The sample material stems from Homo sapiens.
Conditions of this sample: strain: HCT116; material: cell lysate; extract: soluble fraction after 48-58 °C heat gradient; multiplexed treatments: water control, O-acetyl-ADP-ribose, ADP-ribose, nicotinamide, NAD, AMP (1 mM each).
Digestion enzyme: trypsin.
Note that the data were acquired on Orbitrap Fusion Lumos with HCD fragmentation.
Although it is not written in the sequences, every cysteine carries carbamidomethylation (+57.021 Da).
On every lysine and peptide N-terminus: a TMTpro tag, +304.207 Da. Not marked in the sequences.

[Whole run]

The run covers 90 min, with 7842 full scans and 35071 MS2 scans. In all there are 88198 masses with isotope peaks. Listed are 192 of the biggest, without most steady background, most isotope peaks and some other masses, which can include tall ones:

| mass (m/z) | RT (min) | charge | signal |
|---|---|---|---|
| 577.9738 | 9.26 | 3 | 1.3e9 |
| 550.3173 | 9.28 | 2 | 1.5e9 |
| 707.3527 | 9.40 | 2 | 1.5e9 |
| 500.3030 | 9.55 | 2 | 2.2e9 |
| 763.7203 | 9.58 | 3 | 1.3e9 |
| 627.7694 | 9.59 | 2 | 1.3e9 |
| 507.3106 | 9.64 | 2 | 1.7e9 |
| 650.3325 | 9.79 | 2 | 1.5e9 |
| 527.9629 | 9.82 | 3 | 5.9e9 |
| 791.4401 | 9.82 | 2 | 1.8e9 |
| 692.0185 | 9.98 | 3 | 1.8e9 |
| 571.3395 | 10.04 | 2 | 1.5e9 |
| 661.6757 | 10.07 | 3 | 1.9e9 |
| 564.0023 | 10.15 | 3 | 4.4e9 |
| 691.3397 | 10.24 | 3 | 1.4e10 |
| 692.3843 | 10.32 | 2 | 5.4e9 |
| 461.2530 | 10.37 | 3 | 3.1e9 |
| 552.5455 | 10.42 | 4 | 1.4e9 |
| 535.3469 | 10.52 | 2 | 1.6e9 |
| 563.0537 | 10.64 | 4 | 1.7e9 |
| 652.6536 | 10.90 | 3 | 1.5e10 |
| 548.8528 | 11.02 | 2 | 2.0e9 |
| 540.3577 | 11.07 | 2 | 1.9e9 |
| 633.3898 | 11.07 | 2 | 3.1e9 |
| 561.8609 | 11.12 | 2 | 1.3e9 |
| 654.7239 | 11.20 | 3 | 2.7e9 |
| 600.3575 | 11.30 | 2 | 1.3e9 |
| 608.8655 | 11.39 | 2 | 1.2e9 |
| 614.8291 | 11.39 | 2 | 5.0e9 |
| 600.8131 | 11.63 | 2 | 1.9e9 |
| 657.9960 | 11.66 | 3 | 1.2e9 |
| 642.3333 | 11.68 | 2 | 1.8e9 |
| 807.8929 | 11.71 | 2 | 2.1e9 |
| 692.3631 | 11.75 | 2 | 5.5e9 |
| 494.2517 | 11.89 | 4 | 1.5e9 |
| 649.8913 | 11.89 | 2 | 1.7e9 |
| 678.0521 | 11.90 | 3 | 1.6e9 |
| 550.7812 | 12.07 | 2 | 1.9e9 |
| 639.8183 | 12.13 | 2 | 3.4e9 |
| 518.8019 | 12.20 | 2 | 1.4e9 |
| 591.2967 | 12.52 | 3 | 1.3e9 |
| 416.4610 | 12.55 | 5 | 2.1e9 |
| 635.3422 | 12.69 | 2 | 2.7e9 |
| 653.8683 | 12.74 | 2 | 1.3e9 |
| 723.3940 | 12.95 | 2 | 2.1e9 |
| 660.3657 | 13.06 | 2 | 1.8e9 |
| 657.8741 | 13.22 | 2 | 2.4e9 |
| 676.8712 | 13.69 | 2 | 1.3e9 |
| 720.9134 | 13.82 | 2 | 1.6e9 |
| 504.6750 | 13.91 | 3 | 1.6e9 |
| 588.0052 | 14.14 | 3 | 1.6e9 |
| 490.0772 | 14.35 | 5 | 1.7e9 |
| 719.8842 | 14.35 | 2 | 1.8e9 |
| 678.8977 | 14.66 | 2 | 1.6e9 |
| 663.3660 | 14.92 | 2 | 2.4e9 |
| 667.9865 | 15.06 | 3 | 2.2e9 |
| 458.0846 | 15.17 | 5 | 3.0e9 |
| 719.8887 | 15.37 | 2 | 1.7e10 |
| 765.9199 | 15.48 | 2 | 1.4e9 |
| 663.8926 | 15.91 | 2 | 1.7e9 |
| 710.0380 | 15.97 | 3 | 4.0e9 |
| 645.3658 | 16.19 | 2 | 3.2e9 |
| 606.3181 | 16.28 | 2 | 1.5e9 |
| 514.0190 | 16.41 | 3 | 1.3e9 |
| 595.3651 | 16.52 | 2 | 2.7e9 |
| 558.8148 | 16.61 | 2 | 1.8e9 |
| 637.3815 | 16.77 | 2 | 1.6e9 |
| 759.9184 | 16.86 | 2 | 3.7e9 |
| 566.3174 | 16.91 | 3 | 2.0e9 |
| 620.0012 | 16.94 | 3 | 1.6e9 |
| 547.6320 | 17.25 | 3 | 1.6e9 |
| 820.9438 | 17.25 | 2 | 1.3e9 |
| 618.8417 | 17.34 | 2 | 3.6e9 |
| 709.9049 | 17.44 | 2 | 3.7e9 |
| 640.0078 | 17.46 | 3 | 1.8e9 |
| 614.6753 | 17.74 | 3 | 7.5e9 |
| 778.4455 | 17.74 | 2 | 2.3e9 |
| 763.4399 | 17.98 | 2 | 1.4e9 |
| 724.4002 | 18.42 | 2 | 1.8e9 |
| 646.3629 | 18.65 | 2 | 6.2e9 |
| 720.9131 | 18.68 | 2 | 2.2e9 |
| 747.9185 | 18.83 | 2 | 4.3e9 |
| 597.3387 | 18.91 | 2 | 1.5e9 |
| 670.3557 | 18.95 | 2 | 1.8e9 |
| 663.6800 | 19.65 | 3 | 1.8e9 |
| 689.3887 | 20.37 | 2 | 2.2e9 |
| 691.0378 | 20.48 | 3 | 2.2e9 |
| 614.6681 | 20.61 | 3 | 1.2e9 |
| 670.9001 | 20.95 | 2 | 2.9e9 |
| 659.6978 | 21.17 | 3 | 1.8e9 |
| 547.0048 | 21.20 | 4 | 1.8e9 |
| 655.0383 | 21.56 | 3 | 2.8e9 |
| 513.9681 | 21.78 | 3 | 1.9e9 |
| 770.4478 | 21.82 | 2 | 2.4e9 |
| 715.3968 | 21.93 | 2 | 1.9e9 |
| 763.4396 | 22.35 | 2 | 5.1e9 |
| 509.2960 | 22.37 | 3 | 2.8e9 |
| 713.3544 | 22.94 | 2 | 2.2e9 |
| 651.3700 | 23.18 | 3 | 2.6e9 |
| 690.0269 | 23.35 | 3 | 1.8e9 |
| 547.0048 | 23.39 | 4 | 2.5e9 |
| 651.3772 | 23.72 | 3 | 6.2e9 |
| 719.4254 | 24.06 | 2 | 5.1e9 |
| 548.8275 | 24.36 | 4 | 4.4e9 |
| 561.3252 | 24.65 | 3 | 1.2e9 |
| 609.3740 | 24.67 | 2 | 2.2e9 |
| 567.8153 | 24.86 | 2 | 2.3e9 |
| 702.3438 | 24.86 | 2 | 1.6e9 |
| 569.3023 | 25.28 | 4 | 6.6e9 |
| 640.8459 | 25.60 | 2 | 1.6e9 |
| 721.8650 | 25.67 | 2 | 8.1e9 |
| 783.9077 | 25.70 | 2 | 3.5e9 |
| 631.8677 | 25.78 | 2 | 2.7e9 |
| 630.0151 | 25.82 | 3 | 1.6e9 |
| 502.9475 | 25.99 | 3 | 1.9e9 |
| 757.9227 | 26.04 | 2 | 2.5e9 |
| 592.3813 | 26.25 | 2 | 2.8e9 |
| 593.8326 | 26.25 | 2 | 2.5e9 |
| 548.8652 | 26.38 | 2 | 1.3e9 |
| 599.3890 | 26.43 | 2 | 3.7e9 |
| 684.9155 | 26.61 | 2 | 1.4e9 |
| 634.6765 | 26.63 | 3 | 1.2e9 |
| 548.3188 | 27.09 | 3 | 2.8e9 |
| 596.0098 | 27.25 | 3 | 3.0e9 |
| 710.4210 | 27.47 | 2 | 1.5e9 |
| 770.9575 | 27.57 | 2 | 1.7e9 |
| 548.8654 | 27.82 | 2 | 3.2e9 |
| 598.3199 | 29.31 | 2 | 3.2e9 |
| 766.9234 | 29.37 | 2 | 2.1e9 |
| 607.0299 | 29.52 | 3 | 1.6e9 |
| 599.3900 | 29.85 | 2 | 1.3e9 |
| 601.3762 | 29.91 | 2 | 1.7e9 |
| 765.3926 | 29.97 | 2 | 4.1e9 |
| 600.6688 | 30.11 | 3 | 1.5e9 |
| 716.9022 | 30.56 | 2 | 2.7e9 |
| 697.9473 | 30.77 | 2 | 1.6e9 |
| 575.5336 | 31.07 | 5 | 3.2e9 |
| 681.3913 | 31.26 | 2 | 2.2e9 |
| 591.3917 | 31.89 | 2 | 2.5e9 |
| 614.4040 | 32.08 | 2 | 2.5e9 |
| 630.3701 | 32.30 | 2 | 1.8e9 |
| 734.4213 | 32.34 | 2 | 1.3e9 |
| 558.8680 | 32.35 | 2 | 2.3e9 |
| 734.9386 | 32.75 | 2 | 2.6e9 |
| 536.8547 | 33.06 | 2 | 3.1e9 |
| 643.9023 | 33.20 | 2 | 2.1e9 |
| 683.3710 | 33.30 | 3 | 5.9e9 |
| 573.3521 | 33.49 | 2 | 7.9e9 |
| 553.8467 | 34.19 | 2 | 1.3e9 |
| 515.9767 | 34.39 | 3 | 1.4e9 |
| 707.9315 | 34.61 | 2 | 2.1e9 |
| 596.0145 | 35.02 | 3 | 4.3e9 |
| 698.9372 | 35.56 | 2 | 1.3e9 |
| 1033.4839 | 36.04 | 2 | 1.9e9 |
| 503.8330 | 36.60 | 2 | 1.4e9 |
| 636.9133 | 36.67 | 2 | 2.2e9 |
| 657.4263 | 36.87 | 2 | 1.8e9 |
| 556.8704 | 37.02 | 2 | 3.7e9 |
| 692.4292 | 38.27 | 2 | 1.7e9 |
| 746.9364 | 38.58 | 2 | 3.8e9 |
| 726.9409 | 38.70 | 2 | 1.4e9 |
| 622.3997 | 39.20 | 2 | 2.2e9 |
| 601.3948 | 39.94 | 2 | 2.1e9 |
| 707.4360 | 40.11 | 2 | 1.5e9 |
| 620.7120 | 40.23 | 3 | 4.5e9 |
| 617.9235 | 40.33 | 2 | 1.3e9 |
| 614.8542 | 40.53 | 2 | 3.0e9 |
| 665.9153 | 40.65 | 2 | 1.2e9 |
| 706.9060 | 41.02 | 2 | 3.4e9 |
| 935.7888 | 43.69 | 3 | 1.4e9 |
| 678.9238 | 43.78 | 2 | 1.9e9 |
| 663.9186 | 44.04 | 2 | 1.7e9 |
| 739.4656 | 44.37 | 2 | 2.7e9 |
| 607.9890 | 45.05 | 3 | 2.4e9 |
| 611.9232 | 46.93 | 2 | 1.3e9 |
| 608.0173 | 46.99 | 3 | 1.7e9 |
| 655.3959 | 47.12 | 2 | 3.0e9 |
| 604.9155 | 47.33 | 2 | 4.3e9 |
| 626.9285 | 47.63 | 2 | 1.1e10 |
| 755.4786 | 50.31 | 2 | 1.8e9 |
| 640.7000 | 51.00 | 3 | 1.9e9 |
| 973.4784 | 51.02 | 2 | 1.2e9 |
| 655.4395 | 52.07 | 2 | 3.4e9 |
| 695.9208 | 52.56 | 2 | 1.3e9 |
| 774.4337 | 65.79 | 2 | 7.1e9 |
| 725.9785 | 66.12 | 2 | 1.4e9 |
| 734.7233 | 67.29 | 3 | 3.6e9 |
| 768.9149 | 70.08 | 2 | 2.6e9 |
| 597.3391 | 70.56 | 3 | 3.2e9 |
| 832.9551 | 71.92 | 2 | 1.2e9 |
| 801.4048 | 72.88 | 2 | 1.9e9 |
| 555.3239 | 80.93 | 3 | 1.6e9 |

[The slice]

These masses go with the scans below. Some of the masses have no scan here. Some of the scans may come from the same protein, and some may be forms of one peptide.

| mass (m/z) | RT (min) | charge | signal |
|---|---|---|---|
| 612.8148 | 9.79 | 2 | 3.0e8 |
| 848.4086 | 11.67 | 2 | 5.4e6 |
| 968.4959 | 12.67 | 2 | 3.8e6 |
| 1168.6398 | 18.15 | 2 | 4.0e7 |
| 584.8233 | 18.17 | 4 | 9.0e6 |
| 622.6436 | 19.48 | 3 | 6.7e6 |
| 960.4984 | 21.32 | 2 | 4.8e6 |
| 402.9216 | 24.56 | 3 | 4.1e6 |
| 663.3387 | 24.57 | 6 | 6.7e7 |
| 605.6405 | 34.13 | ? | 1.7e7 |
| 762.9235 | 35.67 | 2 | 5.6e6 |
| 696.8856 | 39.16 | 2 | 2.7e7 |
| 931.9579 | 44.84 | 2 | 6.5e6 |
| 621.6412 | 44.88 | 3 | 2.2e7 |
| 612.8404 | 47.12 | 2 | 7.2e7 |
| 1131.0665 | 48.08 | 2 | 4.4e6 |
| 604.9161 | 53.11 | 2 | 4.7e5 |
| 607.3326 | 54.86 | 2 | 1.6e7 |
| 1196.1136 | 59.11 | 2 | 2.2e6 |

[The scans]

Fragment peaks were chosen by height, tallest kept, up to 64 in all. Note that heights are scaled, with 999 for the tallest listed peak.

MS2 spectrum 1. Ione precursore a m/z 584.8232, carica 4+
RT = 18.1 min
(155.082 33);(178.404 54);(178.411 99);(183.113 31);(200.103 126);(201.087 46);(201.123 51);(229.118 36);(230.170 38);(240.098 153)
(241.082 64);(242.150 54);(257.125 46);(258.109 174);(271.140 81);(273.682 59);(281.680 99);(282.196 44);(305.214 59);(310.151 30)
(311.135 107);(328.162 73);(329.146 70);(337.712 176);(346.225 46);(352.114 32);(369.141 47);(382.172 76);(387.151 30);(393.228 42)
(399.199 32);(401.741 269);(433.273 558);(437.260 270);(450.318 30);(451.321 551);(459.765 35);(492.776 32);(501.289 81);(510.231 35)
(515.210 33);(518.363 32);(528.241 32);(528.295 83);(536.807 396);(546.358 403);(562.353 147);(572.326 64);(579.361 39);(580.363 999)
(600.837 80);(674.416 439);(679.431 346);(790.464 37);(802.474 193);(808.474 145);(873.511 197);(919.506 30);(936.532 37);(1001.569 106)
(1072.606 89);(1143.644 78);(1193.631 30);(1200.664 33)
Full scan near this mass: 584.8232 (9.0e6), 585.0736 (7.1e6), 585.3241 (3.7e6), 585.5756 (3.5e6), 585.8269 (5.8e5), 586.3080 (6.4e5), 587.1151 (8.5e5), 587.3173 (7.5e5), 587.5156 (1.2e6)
First choice: QLQQAQAAGAEQEVEK, probability 99%
Labelled peaks:
(155.082 33) <none>;(178.404 54) <none>;(178.411 99) <none>;(183.113 31) <none>;(200.103 126) <internal QA>;(201.087 46) <internal AE>;(201.123 51) <internal EV-CO>;(229.118 36) <internal EV>;(230.170 38) <none>;(240.098 153) <internal EQ-H2O>
(241.082 64) <none>;(242.150 54) <internal LQ>;(257.125 46) <internal QQ>;(258.109 174) <internal EQ>;(271.140 81) <internal AQA>;(273.682 59) <none>;(281.680 99) <y2-H2O++>;(282.196 44) <none>;(305.214 59) <whole tag>;(310.151 30) <none>
(311.135 107) <internal AEQ-H2O>;(328.162 73) <internal QQA>;(329.146 70) <internal AEQ>;(337.712 176) <none>;(346.225 46) <none>;(352.114 32) <none>;(369.141 47) <internal EQE-H2O>;(382.172 76) <none>;(387.151 30) <internal EQE>;(393.228 42) <none>
(399.199 32) <internal QAQA>;(401.741 269) <none>;(433.273 558) <b1+>;(437.260 270) <none>;(450.318 30) <none>;(451.321 551) <y1+>;(459.765 35) <y5-H2O++>;(492.776 32) <none>;(501.289 81) <none>;(510.231 35) <none>
(515.210 33) <none>;(518.363 32) <a2+>;(528.241 32) <none>;(528.295 83) <none>;(536.807 396) <none>;(546.358 403) <b2+>;(562.353 147) <y2-H2O+>;(572.326 64) <none>;(579.361 39) <none>;(580.363 999) <y2+>
(600.837 80) <none>;(674.416 439) <b3+>;(679.431 346) <y3+>;(790.464 37) <y4-H2O+>;(802.474 193) <b4+>;(808.474 145) <y4+>;(873.511 197) <b5+>;(919.506 30) <y5-NH3+>;(936.532 37) <y5+>;(1001.569 106) <b6+>
(1072.606 89) <b7+>;(1143.644 78) <b8+>;(1193.631 30) <y8+>;(1200.664 33) <b9+>

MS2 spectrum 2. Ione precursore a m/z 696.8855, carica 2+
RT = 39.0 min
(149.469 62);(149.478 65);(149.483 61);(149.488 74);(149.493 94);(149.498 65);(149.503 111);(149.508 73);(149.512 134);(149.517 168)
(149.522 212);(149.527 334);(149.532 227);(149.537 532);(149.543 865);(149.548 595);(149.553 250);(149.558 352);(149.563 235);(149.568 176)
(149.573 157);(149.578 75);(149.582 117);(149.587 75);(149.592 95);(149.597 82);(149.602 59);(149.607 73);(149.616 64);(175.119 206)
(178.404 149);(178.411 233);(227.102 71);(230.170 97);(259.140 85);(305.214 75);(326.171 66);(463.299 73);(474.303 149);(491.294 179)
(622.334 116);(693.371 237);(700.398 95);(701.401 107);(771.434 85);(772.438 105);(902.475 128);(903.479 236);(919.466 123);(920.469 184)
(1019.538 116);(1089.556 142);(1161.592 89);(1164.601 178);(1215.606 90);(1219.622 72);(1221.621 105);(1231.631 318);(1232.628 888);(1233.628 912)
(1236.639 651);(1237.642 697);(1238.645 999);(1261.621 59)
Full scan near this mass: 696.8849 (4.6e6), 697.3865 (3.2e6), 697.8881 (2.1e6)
First choice: WMAPEVVTR, probability 70%
Labelled peaks:
(149.469 62) <none>;(149.478 65) <none>;(149.483 61) <none>;(149.488 74) <none>;(149.493 94) <none>;(149.498 65) <none>;(149.503 111) <none>;(149.508 73) <none>;(149.512 134) <none>;(149.517 168) <none>
(149.522 212) <none>;(149.527 334) <none>;(149.532 227) <none>;(149.537 532) <none>;(149.543 865) <none>;(149.548 595) <none>;(149.553 250) <none>;(149.558 352) <none>;(149.563 235) <none>;(149.568 176) <none>
(149.573 157) <none>;(149.578 75) <none>;(149.582 117) <none>;(149.587 75) <none>;(149.592 95) <none>;(149.597 82) <none>;(149.602 59) <none>;(149.607 73) <none>;(149.616 64) <none>;(175.119 206) <y1+>
(178.404 149) <none>;(178.411 233) <none>;(227.102 71) <none>;(230.170 97) <none>;(259.140 85) <y2-NH3+>;(305.214 75) <whole tag>;(326.171 66) <none>;(463.299 73) <a1+>;(474.303 149) <y4+>;(491.294 179) <b1+>
(622.334 116) <b2+>;(693.371 237) <b3+>;(700.398 95) <y6+>;(701.401 107) <none>;(771.434 85) <y7+>;(772.438 105) <none>;(902.475 128) <y8+>;(903.479 236) <none>;(919.466 123) <b5+>;(920.469 184) <none>
(1019.538 116) <none>;(1089.556 142) <none>;(1161.592 89) <none>;(1164.601 178) <none>;(1215.606 90) <none>;(1219.622 72) <none>;(1221.621 105) <none>;(1231.631 318) <none>;(1232.628 888) <none>;(1233.628 912) <none>
(1236.639 651) <none>;(1237.642 697) <none>;(1238.645 999) <none>;(1261.621 59) <none>

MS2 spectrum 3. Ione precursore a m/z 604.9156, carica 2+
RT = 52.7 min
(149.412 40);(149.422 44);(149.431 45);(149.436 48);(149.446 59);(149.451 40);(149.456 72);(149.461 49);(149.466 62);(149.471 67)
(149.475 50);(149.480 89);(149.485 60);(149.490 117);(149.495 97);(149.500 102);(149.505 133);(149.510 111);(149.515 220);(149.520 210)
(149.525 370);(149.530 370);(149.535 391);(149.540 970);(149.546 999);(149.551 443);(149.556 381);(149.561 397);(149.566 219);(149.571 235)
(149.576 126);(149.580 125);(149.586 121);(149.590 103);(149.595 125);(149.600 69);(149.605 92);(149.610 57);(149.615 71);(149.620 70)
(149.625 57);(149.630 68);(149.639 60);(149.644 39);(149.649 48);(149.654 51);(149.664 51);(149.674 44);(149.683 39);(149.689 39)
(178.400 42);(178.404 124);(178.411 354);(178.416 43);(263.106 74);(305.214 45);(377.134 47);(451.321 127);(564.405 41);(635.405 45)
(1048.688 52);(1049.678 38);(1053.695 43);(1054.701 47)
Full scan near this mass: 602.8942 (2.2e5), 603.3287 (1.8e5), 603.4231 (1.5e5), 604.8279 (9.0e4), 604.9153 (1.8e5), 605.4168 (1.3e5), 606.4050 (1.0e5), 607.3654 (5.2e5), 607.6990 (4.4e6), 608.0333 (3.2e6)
First choice: unidentified

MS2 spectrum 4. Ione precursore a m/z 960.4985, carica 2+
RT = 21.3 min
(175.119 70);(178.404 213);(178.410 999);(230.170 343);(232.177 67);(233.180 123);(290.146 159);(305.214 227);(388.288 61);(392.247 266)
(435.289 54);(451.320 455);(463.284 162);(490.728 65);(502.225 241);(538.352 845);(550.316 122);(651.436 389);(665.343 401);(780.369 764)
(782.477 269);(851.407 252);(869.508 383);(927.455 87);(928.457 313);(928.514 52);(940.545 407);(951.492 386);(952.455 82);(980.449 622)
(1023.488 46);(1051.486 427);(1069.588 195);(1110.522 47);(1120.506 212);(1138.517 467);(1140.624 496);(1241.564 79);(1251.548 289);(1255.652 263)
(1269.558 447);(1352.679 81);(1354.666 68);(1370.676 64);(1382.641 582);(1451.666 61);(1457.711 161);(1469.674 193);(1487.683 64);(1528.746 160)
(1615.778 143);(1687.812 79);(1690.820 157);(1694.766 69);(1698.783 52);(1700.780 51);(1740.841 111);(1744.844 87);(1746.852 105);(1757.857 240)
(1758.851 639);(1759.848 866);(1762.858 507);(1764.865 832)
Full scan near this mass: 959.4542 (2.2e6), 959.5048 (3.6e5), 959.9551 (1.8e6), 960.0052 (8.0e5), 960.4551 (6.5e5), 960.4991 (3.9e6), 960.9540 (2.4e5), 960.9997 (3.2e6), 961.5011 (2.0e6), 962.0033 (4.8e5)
First choice: SASDDAEASMISK, probability 99%
Labelled peaks:
(175.119 70) <none>;(178.404 213) <none>;(178.410 999) <none>;(230.170 343) <none>;(232.177 67) <none>;(233.180 123) <none>;(290.146 159) <none>;(305.214 227) <whole tag>;(388.288 61) <none>;(392.247 266) <b1+>
(435.289 54) <a2+>;(451.320 455) <y1+>;(463.284 162) <b2+>;(490.728 65) <none>;(502.225 241) <none>;(538.352 845) <y2+>;(550.316 122) <b3+>;(651.436 389) <y3+>;(665.343 401) <b4+>;(780.369 764) <b5+>
(782.477 269) <y4+>;(851.407 252) <b6+>;(869.508 383) <y5+>;(927.455 87) <none>;(928.457 313) <none>;(928.514 52) <none>;(940.545 407) <y6+>;(951.492 386) <prec-H2O++>;(952.455 82) <a7+>;(980.449 622) <b7+>
(1023.488 46) <a8+>;(1051.486 427) <b8+>;(1069.588 195) <y7+>;(1110.522 47) <a9+>;(1120.506 212) <b9-H2O+>;(1138.517 467) <b9+>;(1140.624 496) <y8+>;(1241.564 79) <a10+>;(1251.548 289) <b10-H2O+>;(1255.652 263) <y9+>
(1269.558 447) <b10+>;(1352.679 81) <y10-H2O+>;(1354.666 68) <none>;(1370.676 64) <y10+>;(1382.641 582) <b11+>;(1451.666 61) <b12-H2O+>;(1457.711 161) <y11+>;(1469.674 193) <b12+>;(1487.683 64) <none>;(1528.746 160) <y12+>
(1615.778 143) <none>;(1687.812 79) <none>;(1690.820 157) <none>;(1694.766 69) <none>;(1698.783 52) <none>;(1700.780 51) <none>;(1740.841 111) <none>;(1744.844 87) <none>;(1746.852 105) <none>;(1757.857 240) <none>
(1758.851 639) <none>;(1759.848 866) <none>;(1762.858 507) <none>;(1764.865 832) <none>

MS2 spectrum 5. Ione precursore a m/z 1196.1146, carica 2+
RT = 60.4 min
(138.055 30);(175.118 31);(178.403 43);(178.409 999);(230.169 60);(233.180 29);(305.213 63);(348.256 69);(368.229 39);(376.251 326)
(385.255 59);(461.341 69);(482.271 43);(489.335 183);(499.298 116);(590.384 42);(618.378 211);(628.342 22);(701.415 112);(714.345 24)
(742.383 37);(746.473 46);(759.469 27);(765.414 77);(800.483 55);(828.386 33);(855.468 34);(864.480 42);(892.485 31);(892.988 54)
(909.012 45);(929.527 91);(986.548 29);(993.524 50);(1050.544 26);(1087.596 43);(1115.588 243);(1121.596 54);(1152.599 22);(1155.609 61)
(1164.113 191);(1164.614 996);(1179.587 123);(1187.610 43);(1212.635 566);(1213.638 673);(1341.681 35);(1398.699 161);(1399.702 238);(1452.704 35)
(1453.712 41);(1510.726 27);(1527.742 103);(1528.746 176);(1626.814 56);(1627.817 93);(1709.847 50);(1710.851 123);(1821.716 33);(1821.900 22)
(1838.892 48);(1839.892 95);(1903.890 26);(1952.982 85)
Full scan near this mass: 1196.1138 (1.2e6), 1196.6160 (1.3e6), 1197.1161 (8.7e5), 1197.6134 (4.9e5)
First choice: AIEM(ox)VEGEPPYLNENPLR, probability 99%
Labelled peaks:
(138.055 30) <none>;(175.118 31) <y1+>;(178.403 43) <none>;(178.409 999) <none>;(230.169 60) <none>;(233.180 29) <none>;(305.213 63) <whole tag>;(348.256 69) <a1+>;(368.229 39) <y3-NH3+>;(376.251 326) <b1+>
(385.255 59) <y3+>;(461.341 69) <a2+>;(482.271 43) <y4-NH3+>;(489.335 183) <b2+>;(499.298 116) <y4+>;(590.384 42) <a3+>;(618.378 211) <b3+>;(628.342 22) <y5+>;(701.415 112) <b4-CH4SO+>;(714.345 24) <internal PPYLNE>
(742.383 37) <y6+>;(746.473 46) <none>;(759.469 27) <none>;(765.414 77) <b4+>;(800.483 55) <b5-CH4SO+>;(828.386 33) <none>;(855.468 34) <y7+>;(864.480 42) <b5+>;(892.485 31) <none>;(892.988 54) <none>
(909.012 45) <none>;(929.527 91) <b6-CH4SO+>;(986.548 29) <b7-CH4SO+>;(993.524 50) <b6+>;(1050.544 26) <b7+>;(1087.596 43) <none>;(1115.588 243) <y9+>;(1121.596 54) <none>;(1152.599 22) <none>;(1155.609 61) <none>
(1164.113 191) <prec-CH4SO++>;(1164.614 996) <none>;(1179.587 123) <b8+>;(1187.610 43) <none>;(1212.635 566) <y10+>;(1213.638 673) <y10+ isotope>;(1341.681 35) <y11+>;(1398.699 161) <y12+>;(1399.702 238) <y12+ isotope>;(1452.704 35) <none>
(1453.712 41) <none>;(1510.726 27) <y13-NH3+>;(1527.742 103) <y13+>;(1528.746 176) <y13+ isotope>;(1626.814 56) <y14+>;(1627.817 93) <y14+ isotope>;(1709.847 50) <y15-CH4SO+>;(1710.851 123) <none>;(1821.716 33) <none>;(1821.900 22) <none>
(1838.892 48) <y16-CH4SO+>;(1839.892 95) <y16-CH4SO+ isotope>;(1903.890 26) <none>;(1952.982 85) <none>

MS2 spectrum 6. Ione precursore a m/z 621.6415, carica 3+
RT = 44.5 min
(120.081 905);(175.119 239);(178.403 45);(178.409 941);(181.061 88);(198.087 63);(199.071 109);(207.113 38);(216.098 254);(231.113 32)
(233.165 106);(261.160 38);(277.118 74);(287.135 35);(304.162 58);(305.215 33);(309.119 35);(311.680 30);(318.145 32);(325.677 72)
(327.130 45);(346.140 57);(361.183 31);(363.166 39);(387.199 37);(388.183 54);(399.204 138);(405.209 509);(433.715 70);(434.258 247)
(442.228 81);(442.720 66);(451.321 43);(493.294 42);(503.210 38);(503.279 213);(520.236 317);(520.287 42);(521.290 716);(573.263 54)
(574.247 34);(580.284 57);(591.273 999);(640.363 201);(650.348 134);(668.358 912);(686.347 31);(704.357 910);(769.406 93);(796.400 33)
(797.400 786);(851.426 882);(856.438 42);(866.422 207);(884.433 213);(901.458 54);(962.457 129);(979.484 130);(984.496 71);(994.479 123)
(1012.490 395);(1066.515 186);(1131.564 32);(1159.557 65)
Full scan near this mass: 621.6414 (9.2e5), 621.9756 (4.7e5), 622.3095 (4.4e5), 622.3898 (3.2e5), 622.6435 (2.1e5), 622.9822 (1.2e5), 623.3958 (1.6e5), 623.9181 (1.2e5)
First choice: ESFESQFLADTER, probability 99%
Labelled peaks:
(120.081 905) <immonium F>;(175.119 239) <y1+>;(178.403 45) <none>;(178.409 941) <none>;(181.061 88) <none>;(198.087 63) <internal SQ-H2O>;(199.071 109) <none>;(207.113 38) <none>;(216.098 254) <internal SQ>;(231.113 32) <none>
(233.165 106) <internal FL-CO>;(261.160 38) <internal FL>;(277.118 74) <internal FE>;(287.135 35) <y2-NH3+>;(304.162 58) <y2+>;(305.215 33) <whole tag>;(309.119 35) <none>;(311.680 30) <none>;(318.145 32) <none>;(325.677 72) <none>
(327.130 45) <none>;(346.140 57) <none>;(361.183 31) <none>;(363.166 39) <internal SQF>;(387.199 37) <y3-H2O+>;(388.183 54) <y3-NH3+>;(399.204 138) <none>;(405.209 509) <y3+>;(433.715 70) <none>;(434.258 247) <b1+>
(442.228 81) <none>;(442.720 66) <none>;(451.321 43) <none>;(493.294 42) <a2+>;(503.210 38) <y4-NH3+>;(503.279 213) <b2-H2O+>;(520.236 317) <y4+>;(520.287 42) <none>;(521.290 716) <b2+>;(573.263 54) <y5-H2O+>
(574.247 34) <y5-NH3+>;(580.284 57) <none>;(591.273 999) <y5+>;(640.363 201) <a3+>;(650.348 134) <b3-H2O+>;(668.358 912) <b3+>;(686.347 31) <y6-H2O+>;(704.357 910) <y6+>;(769.406 93) <a4+>;(796.400 33) <none>
(797.400 786) <b4+>;(851.426 882) <y7+>;(856.438 42) <a5+>;(866.422 207) <b5-H2O+>;(884.433 213) <b5+>;(901.458 54) <none>;(962.457 129) <y8-NH3+>;(979.484 130) <y8+>;(984.496 71) <a6+>;(994.479 123) <b6-H2O+>
(1012.490 395) <b6+>;(1066.515 186) <y9+>;(1131.564 32) <a7+>;(1159.557 65) <b7+>

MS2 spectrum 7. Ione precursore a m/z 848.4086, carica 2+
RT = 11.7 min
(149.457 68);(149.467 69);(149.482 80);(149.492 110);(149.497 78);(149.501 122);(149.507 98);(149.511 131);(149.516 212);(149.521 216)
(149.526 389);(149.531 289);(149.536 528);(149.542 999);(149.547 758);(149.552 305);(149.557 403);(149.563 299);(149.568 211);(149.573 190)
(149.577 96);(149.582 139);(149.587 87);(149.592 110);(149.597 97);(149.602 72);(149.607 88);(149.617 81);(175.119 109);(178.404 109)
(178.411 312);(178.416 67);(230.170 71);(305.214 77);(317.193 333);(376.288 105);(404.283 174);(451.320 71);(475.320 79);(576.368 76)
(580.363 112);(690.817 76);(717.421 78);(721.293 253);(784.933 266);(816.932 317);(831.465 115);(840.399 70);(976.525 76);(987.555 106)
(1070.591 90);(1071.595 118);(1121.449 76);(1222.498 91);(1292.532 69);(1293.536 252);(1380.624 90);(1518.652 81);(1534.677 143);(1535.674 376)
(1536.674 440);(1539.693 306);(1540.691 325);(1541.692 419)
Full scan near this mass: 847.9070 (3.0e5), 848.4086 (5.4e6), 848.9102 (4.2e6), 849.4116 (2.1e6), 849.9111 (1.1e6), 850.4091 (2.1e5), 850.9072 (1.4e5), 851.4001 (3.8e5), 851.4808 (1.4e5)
First choice: VATFHDCEDAAR, probability 90%
Labelled peaks:
(149.457 68) <none>;(149.467 69) <none>;(149.482 80) <none>;(149.492 110) <none>;(149.497 78) <none>;(149.501 122) <none>;(149.507 98) <none>;(149.511 131) <none>;(149.516 212) <none>;(149.521 216) <none>
(149.526 389) <none>;(149.531 289) <none>;(149.536 528) <none>;(149.542 999) <none>;(149.547 758) <none>;(149.552 305) <none>;(149.557 403) <none>;(149.563 299) <none>;(149.568 211) <none>;(149.573 190) <none>
(149.577 96) <none>;(149.582 139) <none>;(149.587 87) <none>;(149.592 110) <none>;(149.597 97) <none>;(149.602 72) <none>;(149.607 88) <none>;(149.617 81) <none>;(175.119 109) <y1+>;(178.404 109) <none>
(178.411 312) <none>;(178.416 67) <none>;(230.170 71) <none>;(305.214 77) <whole tag>;(317.193 333) <y3+>;(376.288 105) <a1+>;(404.283 174) <b1+>;(451.320 71) <none>;(475.320 79) <b2+>;(576.368 76) <b3+>
(580.363 112) <none>;(690.817 76) <none>;(717.421 78) <none>;(721.293 253) <y6+>;(784.933 266) <none>;(816.932 317) <none>;(831.465 115) <none>;(840.399 70) <none>;(976.525 76) <none>;(987.555 106) <none>
(1070.591 90) <none>;(1071.595 118) <none>;(1121.449 76) <none>;(1222.498 91) <none>;(1292.532 69) <y11+>;(1293.536 252) <none>;(1380.624 90) <none>;(1518.652 81) <none>;(1534.677 143) <none>;(1535.674 376) <none>
(1536.674 440) <none>;(1539.693 306) <none>;(1540.691 325) <none>;(1541.692 419) <none>

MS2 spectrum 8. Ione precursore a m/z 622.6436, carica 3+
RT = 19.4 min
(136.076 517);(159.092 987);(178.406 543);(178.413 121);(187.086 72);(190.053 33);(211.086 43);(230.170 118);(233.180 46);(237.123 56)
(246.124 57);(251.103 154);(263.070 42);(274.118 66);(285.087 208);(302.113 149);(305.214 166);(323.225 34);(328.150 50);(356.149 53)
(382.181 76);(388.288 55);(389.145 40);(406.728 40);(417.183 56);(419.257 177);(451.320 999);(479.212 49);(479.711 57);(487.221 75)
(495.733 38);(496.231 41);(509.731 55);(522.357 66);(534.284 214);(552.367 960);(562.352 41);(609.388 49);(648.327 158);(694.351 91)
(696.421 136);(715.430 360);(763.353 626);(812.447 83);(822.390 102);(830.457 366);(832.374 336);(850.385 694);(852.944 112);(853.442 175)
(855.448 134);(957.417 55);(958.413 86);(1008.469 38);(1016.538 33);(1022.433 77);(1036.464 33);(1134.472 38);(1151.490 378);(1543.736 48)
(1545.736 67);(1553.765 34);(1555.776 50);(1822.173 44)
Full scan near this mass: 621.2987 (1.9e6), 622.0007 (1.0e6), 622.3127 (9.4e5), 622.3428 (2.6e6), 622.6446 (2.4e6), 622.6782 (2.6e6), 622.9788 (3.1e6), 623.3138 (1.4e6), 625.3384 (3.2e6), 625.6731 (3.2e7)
First choice: NDNDSWDYTK, probability 99%
Labelled peaks:
(136.076 517) <immonium Y>;(159.092 987) <immonium W>;(178.406 543) <none>;(178.413 121) <none>;(187.086 72) <none>;(190.053 33) <none>;(211.086 43) <none>;(230.170 118) <none>;(233.180 46) <none>;(237.123 56) <none>
(246.124 57) <internal SW-CO>;(251.103 154) <none>;(263.070 42) <none>;(274.118 66) <internal SW>;(285.087 208) <none>;(302.113 149) <internal WD>;(305.214 166) <whole tag>;(323.225 34) <none>;(328.150 50) <none>;(356.149 53) <none>
(382.181 76) <none>;(388.288 55) <none>;(389.145 40) <internal DSW>;(406.728 40) <y4-H2O++>;(417.183 56) <none>;(419.257 177) <b1+>;(451.320 999) <y1+>;(479.212 49) <none>;(479.711 57) <none>;(487.221 75) <none>
(495.733 38) <none>;(496.231 41) <none>;(509.731 55) <none>;(522.357 66) <none>;(534.284 214) <b2+>;(552.367 960) <y2+>;(562.352 41) <none>;(609.388 49) <none>;(648.327 158) <b3+>;(694.351 91) <none>
(696.421 136) <none>;(715.430 360) <y3+>;(763.353 626) <b4+>;(812.447 83) <y4-H2O+>;(822.390 102) <a5+>;(830.457 366) <y4+>;(832.374 336) <b5-H2O+>;(850.385 694) <b5+>;(852.944 112) <none>;(853.442 175) <none>
(855.448 134) <none>;(957.417 55) <none>;(958.413 86) <none>;(1008.469 38) <a6+>;(1016.538 33) <y5+>;(1022.433 77) <none>;(1036.464 33) <b6+>;(1134.472 38) <b7-NH3+>;(1151.490 378) <b7+>;(1543.736 48) <none>
(1545.736 67) <none>;(1553.765 34) <none>;(1555.776 50) <none>;(1822.173 44) <none>

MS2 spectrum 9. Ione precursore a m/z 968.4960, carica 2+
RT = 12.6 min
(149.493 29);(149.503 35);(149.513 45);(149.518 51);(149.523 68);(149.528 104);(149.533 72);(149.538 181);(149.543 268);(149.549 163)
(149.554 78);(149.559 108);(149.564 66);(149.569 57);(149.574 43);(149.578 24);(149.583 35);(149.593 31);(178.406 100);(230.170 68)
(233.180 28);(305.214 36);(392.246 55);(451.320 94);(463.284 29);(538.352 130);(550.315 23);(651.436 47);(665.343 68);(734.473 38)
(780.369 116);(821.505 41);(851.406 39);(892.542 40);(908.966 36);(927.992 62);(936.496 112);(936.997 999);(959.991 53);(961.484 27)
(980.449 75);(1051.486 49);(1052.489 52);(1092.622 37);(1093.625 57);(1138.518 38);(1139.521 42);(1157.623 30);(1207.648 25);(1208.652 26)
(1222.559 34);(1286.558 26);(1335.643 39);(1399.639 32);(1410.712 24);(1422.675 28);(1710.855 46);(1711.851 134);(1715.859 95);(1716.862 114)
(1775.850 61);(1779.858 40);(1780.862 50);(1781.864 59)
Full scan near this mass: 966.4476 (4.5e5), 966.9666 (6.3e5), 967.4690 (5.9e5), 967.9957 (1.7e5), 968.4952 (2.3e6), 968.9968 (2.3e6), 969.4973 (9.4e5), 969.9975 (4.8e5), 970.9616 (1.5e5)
Compared with scan 4, the neutral mass is about 15.99 Da heavier. The peaks in common include that scan's b5+, b6+, b7+, b8+, b9+, y1+, y2+ and y3+.
First choice: SASDDAEASM(ox)ISK, probability 99%
Labelled peaks:
(149.493 29) <none>;(149.503 35) <none>;(149.513 45) <none>;(149.518 51) <none>;(149.523 68) <none>;(149.528 104) <none>;(149.533 72) <none>;(149.538 181) <none>;(149.543 268) <none>;(149.549 163) <none>
(149.554 78) <none>;(149.559 108) <none>;(149.564 66) <none>;(149.569 57) <none>;(149.574 43) <none>;(149.578 24) <none>;(149.583 35) <none>;(149.593 31) <none>;(178.406 100) <none>;(230.170 68) <none>
(233.180 28) <none>;(305.214 36) <whole tag>;(392.246 55) <b1+>;(451.320 94) <y1+>;(463.284 29) <b2+>;(538.352 130) <y2+>;(550.315 23) <b3+>;(651.436 47) <y3+>;(665.343 68) <b4+>;(734.473 38) <y4-CH4SO+>
(780.369 116) <b5+>;(821.505 41) <y5-CH4SO+>;(851.406 39) <b6+>;(892.542 40) <y6-CH4SO+>;(908.966 36) <none>;(927.992 62) <none>;(936.496 112) <prec-CH4SO++>;(936.997 999) <none>;(959.991 53) <none>;(961.484 27) <none>
(980.449 75) <b7+>;(1051.486 49) <b8+>;(1052.489 52) <b8+ isotope>;(1092.622 37) <y8-CH4SO+>;(1093.625 57) <none>;(1138.518 38) <b9+>;(1139.521 42) <b9+ isotope>;(1157.623 30) <none>;(1207.648 25) <y9-CH4SO+>;(1208.652 26) <y9-CH4SO+ isotope>
(1222.559 34) <none>;(1286.558 26) <none>;(1335.643 39) <none>;(1399.639 32) <none>;(1410.712 24) <none>;(1422.675 28) <none>;(1710.855 46) <none>;(1711.851 134) <none>;(1715.859 95) <none>;(1716.862 114) <none>
(1775.850 61) <none>;(1779.858 40) <none>;(1780.862 50) <none>;(1781.864 59) <none>

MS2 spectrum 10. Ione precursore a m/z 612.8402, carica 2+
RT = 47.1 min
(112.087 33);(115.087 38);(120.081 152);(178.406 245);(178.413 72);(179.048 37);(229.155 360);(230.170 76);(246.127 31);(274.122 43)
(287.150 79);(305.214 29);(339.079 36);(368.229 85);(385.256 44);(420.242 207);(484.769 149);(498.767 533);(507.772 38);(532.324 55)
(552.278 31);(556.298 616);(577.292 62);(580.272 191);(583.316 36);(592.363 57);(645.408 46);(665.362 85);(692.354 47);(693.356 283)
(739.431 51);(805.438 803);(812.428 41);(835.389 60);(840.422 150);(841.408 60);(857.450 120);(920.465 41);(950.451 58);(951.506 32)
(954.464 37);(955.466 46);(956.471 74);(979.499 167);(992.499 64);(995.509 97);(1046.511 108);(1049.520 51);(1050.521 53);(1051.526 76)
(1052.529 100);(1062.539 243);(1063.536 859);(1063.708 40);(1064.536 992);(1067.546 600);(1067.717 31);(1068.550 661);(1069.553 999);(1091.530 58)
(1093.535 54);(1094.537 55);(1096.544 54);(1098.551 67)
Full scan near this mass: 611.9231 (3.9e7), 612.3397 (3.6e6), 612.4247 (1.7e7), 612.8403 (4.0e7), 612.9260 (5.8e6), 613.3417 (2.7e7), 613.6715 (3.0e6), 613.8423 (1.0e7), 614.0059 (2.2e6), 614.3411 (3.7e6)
First choice: DCLFRPL, probability 98%
Labelled peaks:
(112.087 33) <immonium R-NH3>;(115.087 38) <none>;(120.081 152) <immonium F>;(178.406 245) <none>;(178.413 72) <none>;(179.048 37) <none>;(229.155 360) <y2+>;(230.170 76) <none>;(246.127 31) <none>;(274.122 43) <none>
(287.150 79) <none>;(305.214 29) <whole tag>;(339.079 36) <none>;(368.229 85) <y3-NH3+>;(385.256 44) <y3+>;(420.242 207) <b1+>;(484.769 149) <none>;(498.767 533) <b5++>;(507.772 38) <none>;(532.324 55) <y4+>
(552.278 31) <a2+>;(556.298 616) <none>;(577.292 62) <internal CLFR>;(580.272 191) <b2+>;(583.316 36) <none>;(592.363 57) <none>;(645.408 46) <y5+>;(665.362 85) <a3+>;(692.354 47) <none>;(693.356 283) <b3+>
(739.431 51) <none>;(805.438 803) <y6+>;(812.428 41) <a4+>;(835.389 60) <none>;(840.422 150) <b4+>;(841.408 60) <none>;(857.450 120) <none>;(920.465 41) <none>;(950.451 58) <none>;(951.506 32) <none>
(954.464 37) <none>;(955.466 46) <none>;(956.471 74) <none>;(979.499 167) <b5-NH3+>;(992.499 64) <none>;(995.509 97) <none>;(1046.511 108) <none>;(1049.520 51) <none>;(1050.521 53) <none>;(1051.526 76) <none>
(1052.529 100) <none>;(1062.539 243) <none>;(1063.536 859) <none>;(1063.708 40) <none>;(1064.536 992) <none>;(1067.546 600) <none>;(1067.717 31) <none>;(1068.550 661) <none>;(1069.553 999) <none>;(1091.530 58) <none>
(1093.535 54) <none>;(1094.537 55) <none>;(1096.544 54) <none>;(1098.551 67) <none>

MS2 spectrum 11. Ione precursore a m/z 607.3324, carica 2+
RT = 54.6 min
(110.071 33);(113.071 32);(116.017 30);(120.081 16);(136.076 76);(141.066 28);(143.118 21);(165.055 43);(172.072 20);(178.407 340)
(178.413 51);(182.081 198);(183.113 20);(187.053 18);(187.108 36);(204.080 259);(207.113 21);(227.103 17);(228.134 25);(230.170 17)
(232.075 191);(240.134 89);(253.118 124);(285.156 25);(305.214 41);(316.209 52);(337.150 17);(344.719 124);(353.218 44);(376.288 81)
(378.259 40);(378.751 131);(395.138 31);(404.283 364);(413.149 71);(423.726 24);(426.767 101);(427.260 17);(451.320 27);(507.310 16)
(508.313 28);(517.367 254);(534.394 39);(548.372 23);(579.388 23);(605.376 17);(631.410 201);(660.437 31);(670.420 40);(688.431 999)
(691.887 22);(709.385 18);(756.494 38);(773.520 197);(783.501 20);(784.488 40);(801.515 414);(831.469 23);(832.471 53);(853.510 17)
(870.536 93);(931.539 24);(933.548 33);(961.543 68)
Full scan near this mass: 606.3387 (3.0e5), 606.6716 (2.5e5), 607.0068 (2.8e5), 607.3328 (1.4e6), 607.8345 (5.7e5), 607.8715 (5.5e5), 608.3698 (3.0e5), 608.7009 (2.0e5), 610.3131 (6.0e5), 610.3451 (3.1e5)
First choice: VLNGICAY, probability 99%
Labelled peaks:
(110.071 33) <none>;(113.071 32) <none>;(116.017 30) <none>;(120.081 16) <none>;(136.076 76) <immonium Y>;(141.066 28) <none>;(143.118 21) <none>;(165.055 43) <none>;(172.072 20) <internal NG>;(178.407 340) <none>
(178.413 51) <none>;(182.081 198) <y1+>;(183.113 20) <none>;(187.053 18) <none>;(187.108 36) <none>;(204.080 259) <internal CA-CO>;(207.113 21) <none>;(227.103 17) <none>;(228.134 25) <internal LN>;(230.170 17) <none>
(232.075 191) <internal CA>;(240.134 89) <none>;(253.118 124) <y2+>;(285.156 25) <internal LNG>;(305.214 41) <whole tag>;(316.209 52) <none>;(337.150 17) <none>;(344.719 124) <none>;(353.218 44) <none>;(376.288 81) <a1+>
(378.259 40) <none>;(378.751 131) <none>;(395.138 31) <y3-H2O+>;(404.283 364) <b1+>;(413.149 71) <y3+>;(423.726 24) <none>;(426.767 101) <none>;(427.260 17) <none>;(451.320 27) <none>;(507.310 16) <none>
(508.313 28) <none>;(517.367 254) <b2+>;(534.394 39) <none>;(548.372 23) <none>;(579.388 23) <none>;(605.376 17) <none>;(631.410 201) <b3+>;(660.437 31) <a4+>;(670.420 40) <b4-H2O+>;(688.431 999) <b4+>
(691.887 22) <none>;(709.385 18) <none>;(756.494 38) <none>;(773.520 197) <a5+>;(783.501 20) <b5-H2O+>;(784.488 40) <b5-NH3+>;(801.515 414) <b5+>;(831.469 23) <none>;(832.471 53) <none>;(853.510 17) <none>
(870.536 93) <none>;(931.539 24) <none>;(933.548 33) <a6+>;(961.543 68) <b6+>

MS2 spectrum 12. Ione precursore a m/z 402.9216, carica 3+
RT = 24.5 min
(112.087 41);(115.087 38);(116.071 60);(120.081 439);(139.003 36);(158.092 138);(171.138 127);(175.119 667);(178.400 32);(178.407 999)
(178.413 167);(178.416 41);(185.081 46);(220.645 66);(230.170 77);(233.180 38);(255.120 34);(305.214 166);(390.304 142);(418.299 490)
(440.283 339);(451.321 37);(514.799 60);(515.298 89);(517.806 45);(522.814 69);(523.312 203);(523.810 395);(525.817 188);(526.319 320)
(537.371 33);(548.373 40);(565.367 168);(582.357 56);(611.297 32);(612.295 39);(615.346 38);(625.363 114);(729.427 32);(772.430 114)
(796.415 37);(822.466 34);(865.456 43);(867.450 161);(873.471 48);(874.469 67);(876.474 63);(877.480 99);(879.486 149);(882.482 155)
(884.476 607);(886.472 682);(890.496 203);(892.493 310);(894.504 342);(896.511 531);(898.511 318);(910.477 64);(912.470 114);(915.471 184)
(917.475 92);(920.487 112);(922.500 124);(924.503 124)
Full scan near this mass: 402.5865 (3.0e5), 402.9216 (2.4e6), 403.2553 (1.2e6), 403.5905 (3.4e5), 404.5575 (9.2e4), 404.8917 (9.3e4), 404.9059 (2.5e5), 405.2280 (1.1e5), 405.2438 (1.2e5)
First choice: no peptide assigned

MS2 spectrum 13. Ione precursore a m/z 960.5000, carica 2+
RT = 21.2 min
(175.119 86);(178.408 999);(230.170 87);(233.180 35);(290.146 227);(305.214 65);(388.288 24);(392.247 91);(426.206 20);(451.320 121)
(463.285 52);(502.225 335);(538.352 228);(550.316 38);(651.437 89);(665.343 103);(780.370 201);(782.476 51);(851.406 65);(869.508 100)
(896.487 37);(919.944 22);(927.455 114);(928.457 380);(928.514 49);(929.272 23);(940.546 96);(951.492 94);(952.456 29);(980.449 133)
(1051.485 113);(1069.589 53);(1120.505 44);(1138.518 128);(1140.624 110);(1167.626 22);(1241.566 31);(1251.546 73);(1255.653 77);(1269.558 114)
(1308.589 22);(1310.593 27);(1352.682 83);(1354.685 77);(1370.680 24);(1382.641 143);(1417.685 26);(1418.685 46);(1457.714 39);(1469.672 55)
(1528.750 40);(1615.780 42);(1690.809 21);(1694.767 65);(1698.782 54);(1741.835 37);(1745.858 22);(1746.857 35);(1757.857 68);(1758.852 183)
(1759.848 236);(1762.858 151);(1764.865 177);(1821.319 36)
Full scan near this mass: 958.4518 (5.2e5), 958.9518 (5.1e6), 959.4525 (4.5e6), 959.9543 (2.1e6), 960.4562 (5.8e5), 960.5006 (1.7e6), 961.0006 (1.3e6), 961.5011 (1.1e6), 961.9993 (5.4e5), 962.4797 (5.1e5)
Same precursor as scan 4 and at about the same time. Shared peaks include scan 4's y5+, y6+, y7+, y8+, y9+, y10+, y11+ and y12+.
First choice: SASDDAEASMISK, probability 99%
Labelled peaks:
(175.119 86) <none>;(178.408 999) <none>;(230.170 87) <none>;(233.180 35) <none>;(290.146 227) <none>;(305.214 65) <whole tag>;(388.288 24) <none>;(392.247 91) <b1+>;(426.206 20) <none>;(451.320 121) <y1+>
(463.285 52) <b2+>;(502.225 335) <none>;(538.352 228) <y2+>;(550.316 38) <b3+>;(651.437 89) <y3+>;(665.343 103) <b4+>;(780.370 201) <b5+>;(782.476 51) <y4+>;(851.406 65) <b6+>;(869.508 100) <y5+>
(896.487 37) <none>;(919.944 22) <none>;(927.455 114) <none>;(928.457 380) <none>;(928.514 49) <none>;(929.272 23) <none>;(940.546 96) <y6+>;(951.492 94) <prec-H2O++>;(952.456 29) <a7+>;(980.449 133) <b7+>
(1051.485 113) <b8+>;(1069.589 53) <y7+>;(1120.505 44) <b9-H2O+>;(1138.518 128) <b9+>;(1140.624 110) <y8+>;(1167.626 22) <none>;(1241.566 31) <a10+>;(1251.546 73) <b10-H2O+>;(1255.653 77) <y9+>;(1269.558 114) <b10+>
(1308.589 22) <none>;(1310.593 27) <none>;(1352.682 83) <none>;(1354.685 77) <none>;(1370.680 24) <y10+>;(1382.641 143) <b11+>;(1417.685 26) <none>;(1418.685 46) <none>;(1457.714 39) <y11+>;(1469.672 55) <b12+>
(1528.750 40) <y12+>;(1615.780 42) <none>;(1690.809 21) <none>;(1694.767 65) <none>;(1698.782 54) <none>;(1741.835 37) <none>;(1745.858 22) <none>;(1746.857 35) <none>;(1757.857 68) <none>;(1758.852 183) <none>
(1759.848 236) <none>;(1762.858 151) <none>;(1764.865 177) <none>;(1821.319 36) <none>

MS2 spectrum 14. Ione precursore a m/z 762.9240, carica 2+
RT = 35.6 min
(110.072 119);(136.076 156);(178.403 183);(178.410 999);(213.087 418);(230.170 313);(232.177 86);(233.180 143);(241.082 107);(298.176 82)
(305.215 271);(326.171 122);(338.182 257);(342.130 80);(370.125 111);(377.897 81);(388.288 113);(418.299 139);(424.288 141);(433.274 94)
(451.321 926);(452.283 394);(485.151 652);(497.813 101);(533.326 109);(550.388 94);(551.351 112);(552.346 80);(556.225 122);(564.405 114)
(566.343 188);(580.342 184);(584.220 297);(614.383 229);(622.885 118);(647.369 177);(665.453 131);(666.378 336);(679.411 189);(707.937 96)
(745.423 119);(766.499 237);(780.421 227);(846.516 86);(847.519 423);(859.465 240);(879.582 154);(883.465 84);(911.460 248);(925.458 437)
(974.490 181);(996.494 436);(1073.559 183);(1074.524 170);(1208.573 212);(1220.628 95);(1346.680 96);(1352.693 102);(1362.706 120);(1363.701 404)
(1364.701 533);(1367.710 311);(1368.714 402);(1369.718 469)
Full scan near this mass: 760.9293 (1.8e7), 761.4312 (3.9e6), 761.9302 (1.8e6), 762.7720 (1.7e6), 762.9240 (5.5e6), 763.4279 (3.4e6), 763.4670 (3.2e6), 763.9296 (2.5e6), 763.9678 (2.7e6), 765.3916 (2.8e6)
First choice: FVDNMYK, probability 99%
Labelled peaks:
(110.072 119) <none>;(136.076 156) <immonium Y>;(178.403 183) <none>;(178.410 999) <none>;(213.087 418) <none>;(230.170 313) <none>;(232.177 86) <none>;(233.180 143) <none>;(241.082 107) <none>;(298.176 82) <none>
(305.215 271) <whole tag>;(326.171 122) <none>;(338.182 257) <none>;(342.130 80) <none>;(370.125 111) <none>;(377.897 81) <none>;(388.288 113) <none>;(418.299 139) <none>;(424.288 141) <a1+>;(433.274 94) <none>
(451.321 926) <y1+>;(452.283 394) <b1+>;(485.151 652) <none>;(497.813 101) <none>;(533.326 109) <none>;(550.388 94) <none>;(551.351 112) <b2+>;(552.346 80) <none>;(556.225 122) <none>;(564.405 114) <none>
(566.343 188) <none>;(580.342 184) <none>;(584.220 297) <none>;(614.383 229) <y2+>;(622.885 118) <none>;(647.369 177) <none>;(665.453 131) <none>;(666.378 336) <b3+>;(679.411 189) <none>;(707.937 96) <none>
(745.423 119) <y3+>;(766.499 237) <none>;(780.421 227) <b4+>;(846.516 86) <none>;(847.519 423) <none>;(859.465 240) <y4+>;(879.582 154) <none>;(883.465 84) <a5+>;(911.460 248) <b5+>;(925.458 437) <none>
(974.490 181) <y5+>;(996.494 436) <none>;(1073.559 183) <y6+>;(1074.524 170) <b6+>;(1208.573 212) <none>;(1220.628 95) <none>;(1346.680 96) <none>;(1352.693 102) <none>;(1362.706 120) <none>;(1363.701 404) <none>
(1364.701 533) <none>;(1367.710 311) <none>;(1368.714 402) <none>;(1369.718 469) <none>

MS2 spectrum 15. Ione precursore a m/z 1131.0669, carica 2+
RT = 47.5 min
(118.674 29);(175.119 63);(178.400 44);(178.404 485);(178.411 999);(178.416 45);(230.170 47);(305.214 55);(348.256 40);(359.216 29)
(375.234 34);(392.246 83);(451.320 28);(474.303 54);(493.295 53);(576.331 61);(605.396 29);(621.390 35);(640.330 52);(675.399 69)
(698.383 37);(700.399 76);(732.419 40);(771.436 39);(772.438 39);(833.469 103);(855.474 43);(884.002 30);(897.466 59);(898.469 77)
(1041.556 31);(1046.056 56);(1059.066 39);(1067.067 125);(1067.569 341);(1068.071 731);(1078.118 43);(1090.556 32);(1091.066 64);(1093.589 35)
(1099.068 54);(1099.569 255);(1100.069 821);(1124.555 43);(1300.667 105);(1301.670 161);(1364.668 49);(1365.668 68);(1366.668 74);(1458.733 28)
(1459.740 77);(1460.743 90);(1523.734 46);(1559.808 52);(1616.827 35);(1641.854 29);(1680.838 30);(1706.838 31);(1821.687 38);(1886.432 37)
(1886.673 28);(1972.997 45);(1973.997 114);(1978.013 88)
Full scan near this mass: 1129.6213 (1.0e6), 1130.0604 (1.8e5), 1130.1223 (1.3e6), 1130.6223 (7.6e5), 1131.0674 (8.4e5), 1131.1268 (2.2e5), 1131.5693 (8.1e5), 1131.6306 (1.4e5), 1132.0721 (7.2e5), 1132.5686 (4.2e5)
First choice: STM(ox)VGTPYWM(ox)APEVVTR, probability 90%
Labelled peaks:
(118.674 29) <none>;(175.119 63) <y1+>;(178.400 44) <none>;(178.404 485) <none>;(178.411 999) <none>;(178.416 45) <none>;(230.170 47) <none>;(305.214 55) <whole tag>;(348.256 40) <none>;(359.216 29) <none>
(375.234 34) <y3+>;(392.246 83) <b1+>;(451.320 28) <none>;(474.303 54) <y4+>;(493.295 53) <b2+>;(576.331 61) <b3-CH4SO+>;(605.396 29) <none>;(621.390 35) <none>;(640.330 52) <b3+>;(675.399 69) <b4-CH4SO+>
(698.383 37) <none>;(700.399 76) <y6+>;(732.419 40) <b5-CH4SO+>;(771.436 39) <y7+>;(772.438 39) <none>;(833.469 103) <b6-CH4SO+>;(855.474 43) <none>;(884.002 30) <none>;(897.466 59) <b6+>;(898.469 77) <none>
(1041.556 31) <none>;(1046.056 56) <none>;(1059.066 39) <none>;(1067.067 125) <none>;(1067.569 341) <none>;(1068.071 731) <none>;(1078.118 43) <none>;(1090.556 32) <none>;(1091.066 64) <none>;(1093.589 35) <b8-CH4SO+>
(1099.068 54) <prec-CH4SO++>;(1099.569 255) <none>;(1100.069 821) <none>;(1124.555 43) <none>;(1300.667 105) <y11-CH4SO+>;(1301.670 161) <y11-CH4SO+ isotope>;(1364.668 49) <y11+>;(1365.668 68) <y11+ isotope>;(1366.668 74) <y11+ 2nd isotope>;(1458.733 28) <y13-CH4SO+>
(1459.740 77) <none>;(1460.743 90) <none>;(1523.734 46) <none>;(1559.808 52) <none>;(1616.827 35) <none>;(1641.854 29) <none>;(1680.838 30) <none>;(1706.838 31) <none>;(1821.687 38) <none>;(1886.432 37) <none>
(1886.673 28) <none>;(1972.997 45) <none>;(1973.997 114) <none>;(1978.013 88) <none>

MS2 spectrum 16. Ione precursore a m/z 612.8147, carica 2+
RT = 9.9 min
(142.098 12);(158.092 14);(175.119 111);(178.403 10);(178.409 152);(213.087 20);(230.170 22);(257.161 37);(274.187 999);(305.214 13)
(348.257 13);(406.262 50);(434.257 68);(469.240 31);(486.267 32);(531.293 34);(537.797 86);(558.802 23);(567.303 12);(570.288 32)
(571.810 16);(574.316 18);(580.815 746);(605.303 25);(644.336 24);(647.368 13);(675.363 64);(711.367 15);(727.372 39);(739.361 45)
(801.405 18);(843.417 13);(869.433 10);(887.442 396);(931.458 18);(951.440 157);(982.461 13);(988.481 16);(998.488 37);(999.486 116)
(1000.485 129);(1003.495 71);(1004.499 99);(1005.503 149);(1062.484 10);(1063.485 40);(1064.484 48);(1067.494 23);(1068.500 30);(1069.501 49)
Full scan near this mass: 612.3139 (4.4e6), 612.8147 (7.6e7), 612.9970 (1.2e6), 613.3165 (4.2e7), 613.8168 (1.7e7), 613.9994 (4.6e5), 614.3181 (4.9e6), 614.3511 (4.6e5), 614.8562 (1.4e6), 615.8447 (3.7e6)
First choice: EM(ox)GTPDVR, probability 99%
Labelled peaks:
(142.098 12) <none>;(158.092 14) <y1-NH3+>;(175.119 111) <y1+>;(178.403 10) <none>;(178.409 152) <none>;(213.087 20) <none>;(230.170 22) <none>;(257.161 37) <y2-NH3+>;(274.187 999) <y2+>;(305.214 13) <whole tag>
(348.257 13) <none>;(406.262 50) <a1+>;(434.257 68) <b1+>;(469.240 31) <y4-NH3+>;(486.267 32) <y4+>;(531.293 34) <none>;(537.797 86) <none>;(558.802 23) <none>;(567.303 12) <none>;(570.288 32) <y5-NH3+>
(571.810 16) <none>;(574.316 18) <b3-CH4SO+>;(580.815 746) <prec-CH4SO++>;(605.303 25) <none>;(644.336 24) <y6+>;(647.368 13) <none>;(675.363 64) <b4-CH4SO+>;(711.367 15) <a4+>;(727.372 39) <y7-CH4SO+>;(739.361 45) <b4+>
(801.405 18) <none>;(843.417 13) <none>;(869.433 10) <none>;(887.442 396) <b6-CH4SO+>;(931.458 18) <none>;(951.440 157) <b6+>;(982.461 13) <none>;(988.481 16) <none>;(998.488 37) <none>;(999.486 116) <none>
(1000.485 129) <none>;(1003.495 71) <none>;(1004.499 99) <none>;(1005.503 149) <none>;(1062.484 10) <none>;(1063.485 40) <none>;(1064.484 48) <none>;(1067.494 23) <none>;(1068.500 30) <none>;(1069.501 49) <none>

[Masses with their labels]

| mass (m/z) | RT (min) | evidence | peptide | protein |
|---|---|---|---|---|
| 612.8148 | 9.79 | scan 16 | EM(ox)GTPDVR | RPL31 |
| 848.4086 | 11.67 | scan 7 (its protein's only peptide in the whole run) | VATFHDCEDAAR | DPM3 (rests on one peptide) |
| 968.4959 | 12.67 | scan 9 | SASDDAEASM(ox)ISK | CUL1 |
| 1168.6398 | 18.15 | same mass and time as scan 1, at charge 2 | QLQQAQAAGAEQEVEK | FEN1 |
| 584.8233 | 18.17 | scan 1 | QLQQAQAAGAEQEVEK | FEN1 |
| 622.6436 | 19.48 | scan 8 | NDNDSWDYTK | HNRNPLL |
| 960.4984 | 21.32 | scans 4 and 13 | SASDDAEASMISK | CUL1 |
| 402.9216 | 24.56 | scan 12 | unlabelled | - |
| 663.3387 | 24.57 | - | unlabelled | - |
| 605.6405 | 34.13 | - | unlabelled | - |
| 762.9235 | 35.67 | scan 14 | FVDNMYK | GPKOW |
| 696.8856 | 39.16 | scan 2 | WMAPEVVTR (uncertain) | PAK2 (or a close relative), if the peptide is right |
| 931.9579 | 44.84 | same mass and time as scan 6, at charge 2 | ESFESQFLADTER | CUL1 |
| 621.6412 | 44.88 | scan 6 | ESFESQFLADTER | CUL1 |
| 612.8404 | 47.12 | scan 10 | DCLFRPL | CUL1 |
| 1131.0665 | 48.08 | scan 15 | STM(ox)VGTPYWM(ox)APEVVTR | PAK2 (or a close relative) |
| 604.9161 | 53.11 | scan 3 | unlabelled | - |
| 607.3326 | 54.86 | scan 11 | VLNGICAY | CUL1 |
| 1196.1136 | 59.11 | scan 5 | AIEM(ox)VEGEPPYLNENPLR | PAK2 (or a close relative) |

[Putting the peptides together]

- Scans 4, 6, 9, 10, 11 and 13: 4 peptides of Cullin-1 (CUL1, Q13616). These scans cover residues 132-139, 169-175, 230-242 and 479-491 of its 776 residues.
- Scans 5 and 15: 2 peptides of Serine/threonine-protein kinase PAK 2 (PAK2, Q13177). These scans cover residues 401-417 and 433-450 of its 524 residues. Each could also come from a close relative. Scan 2 may belong here too.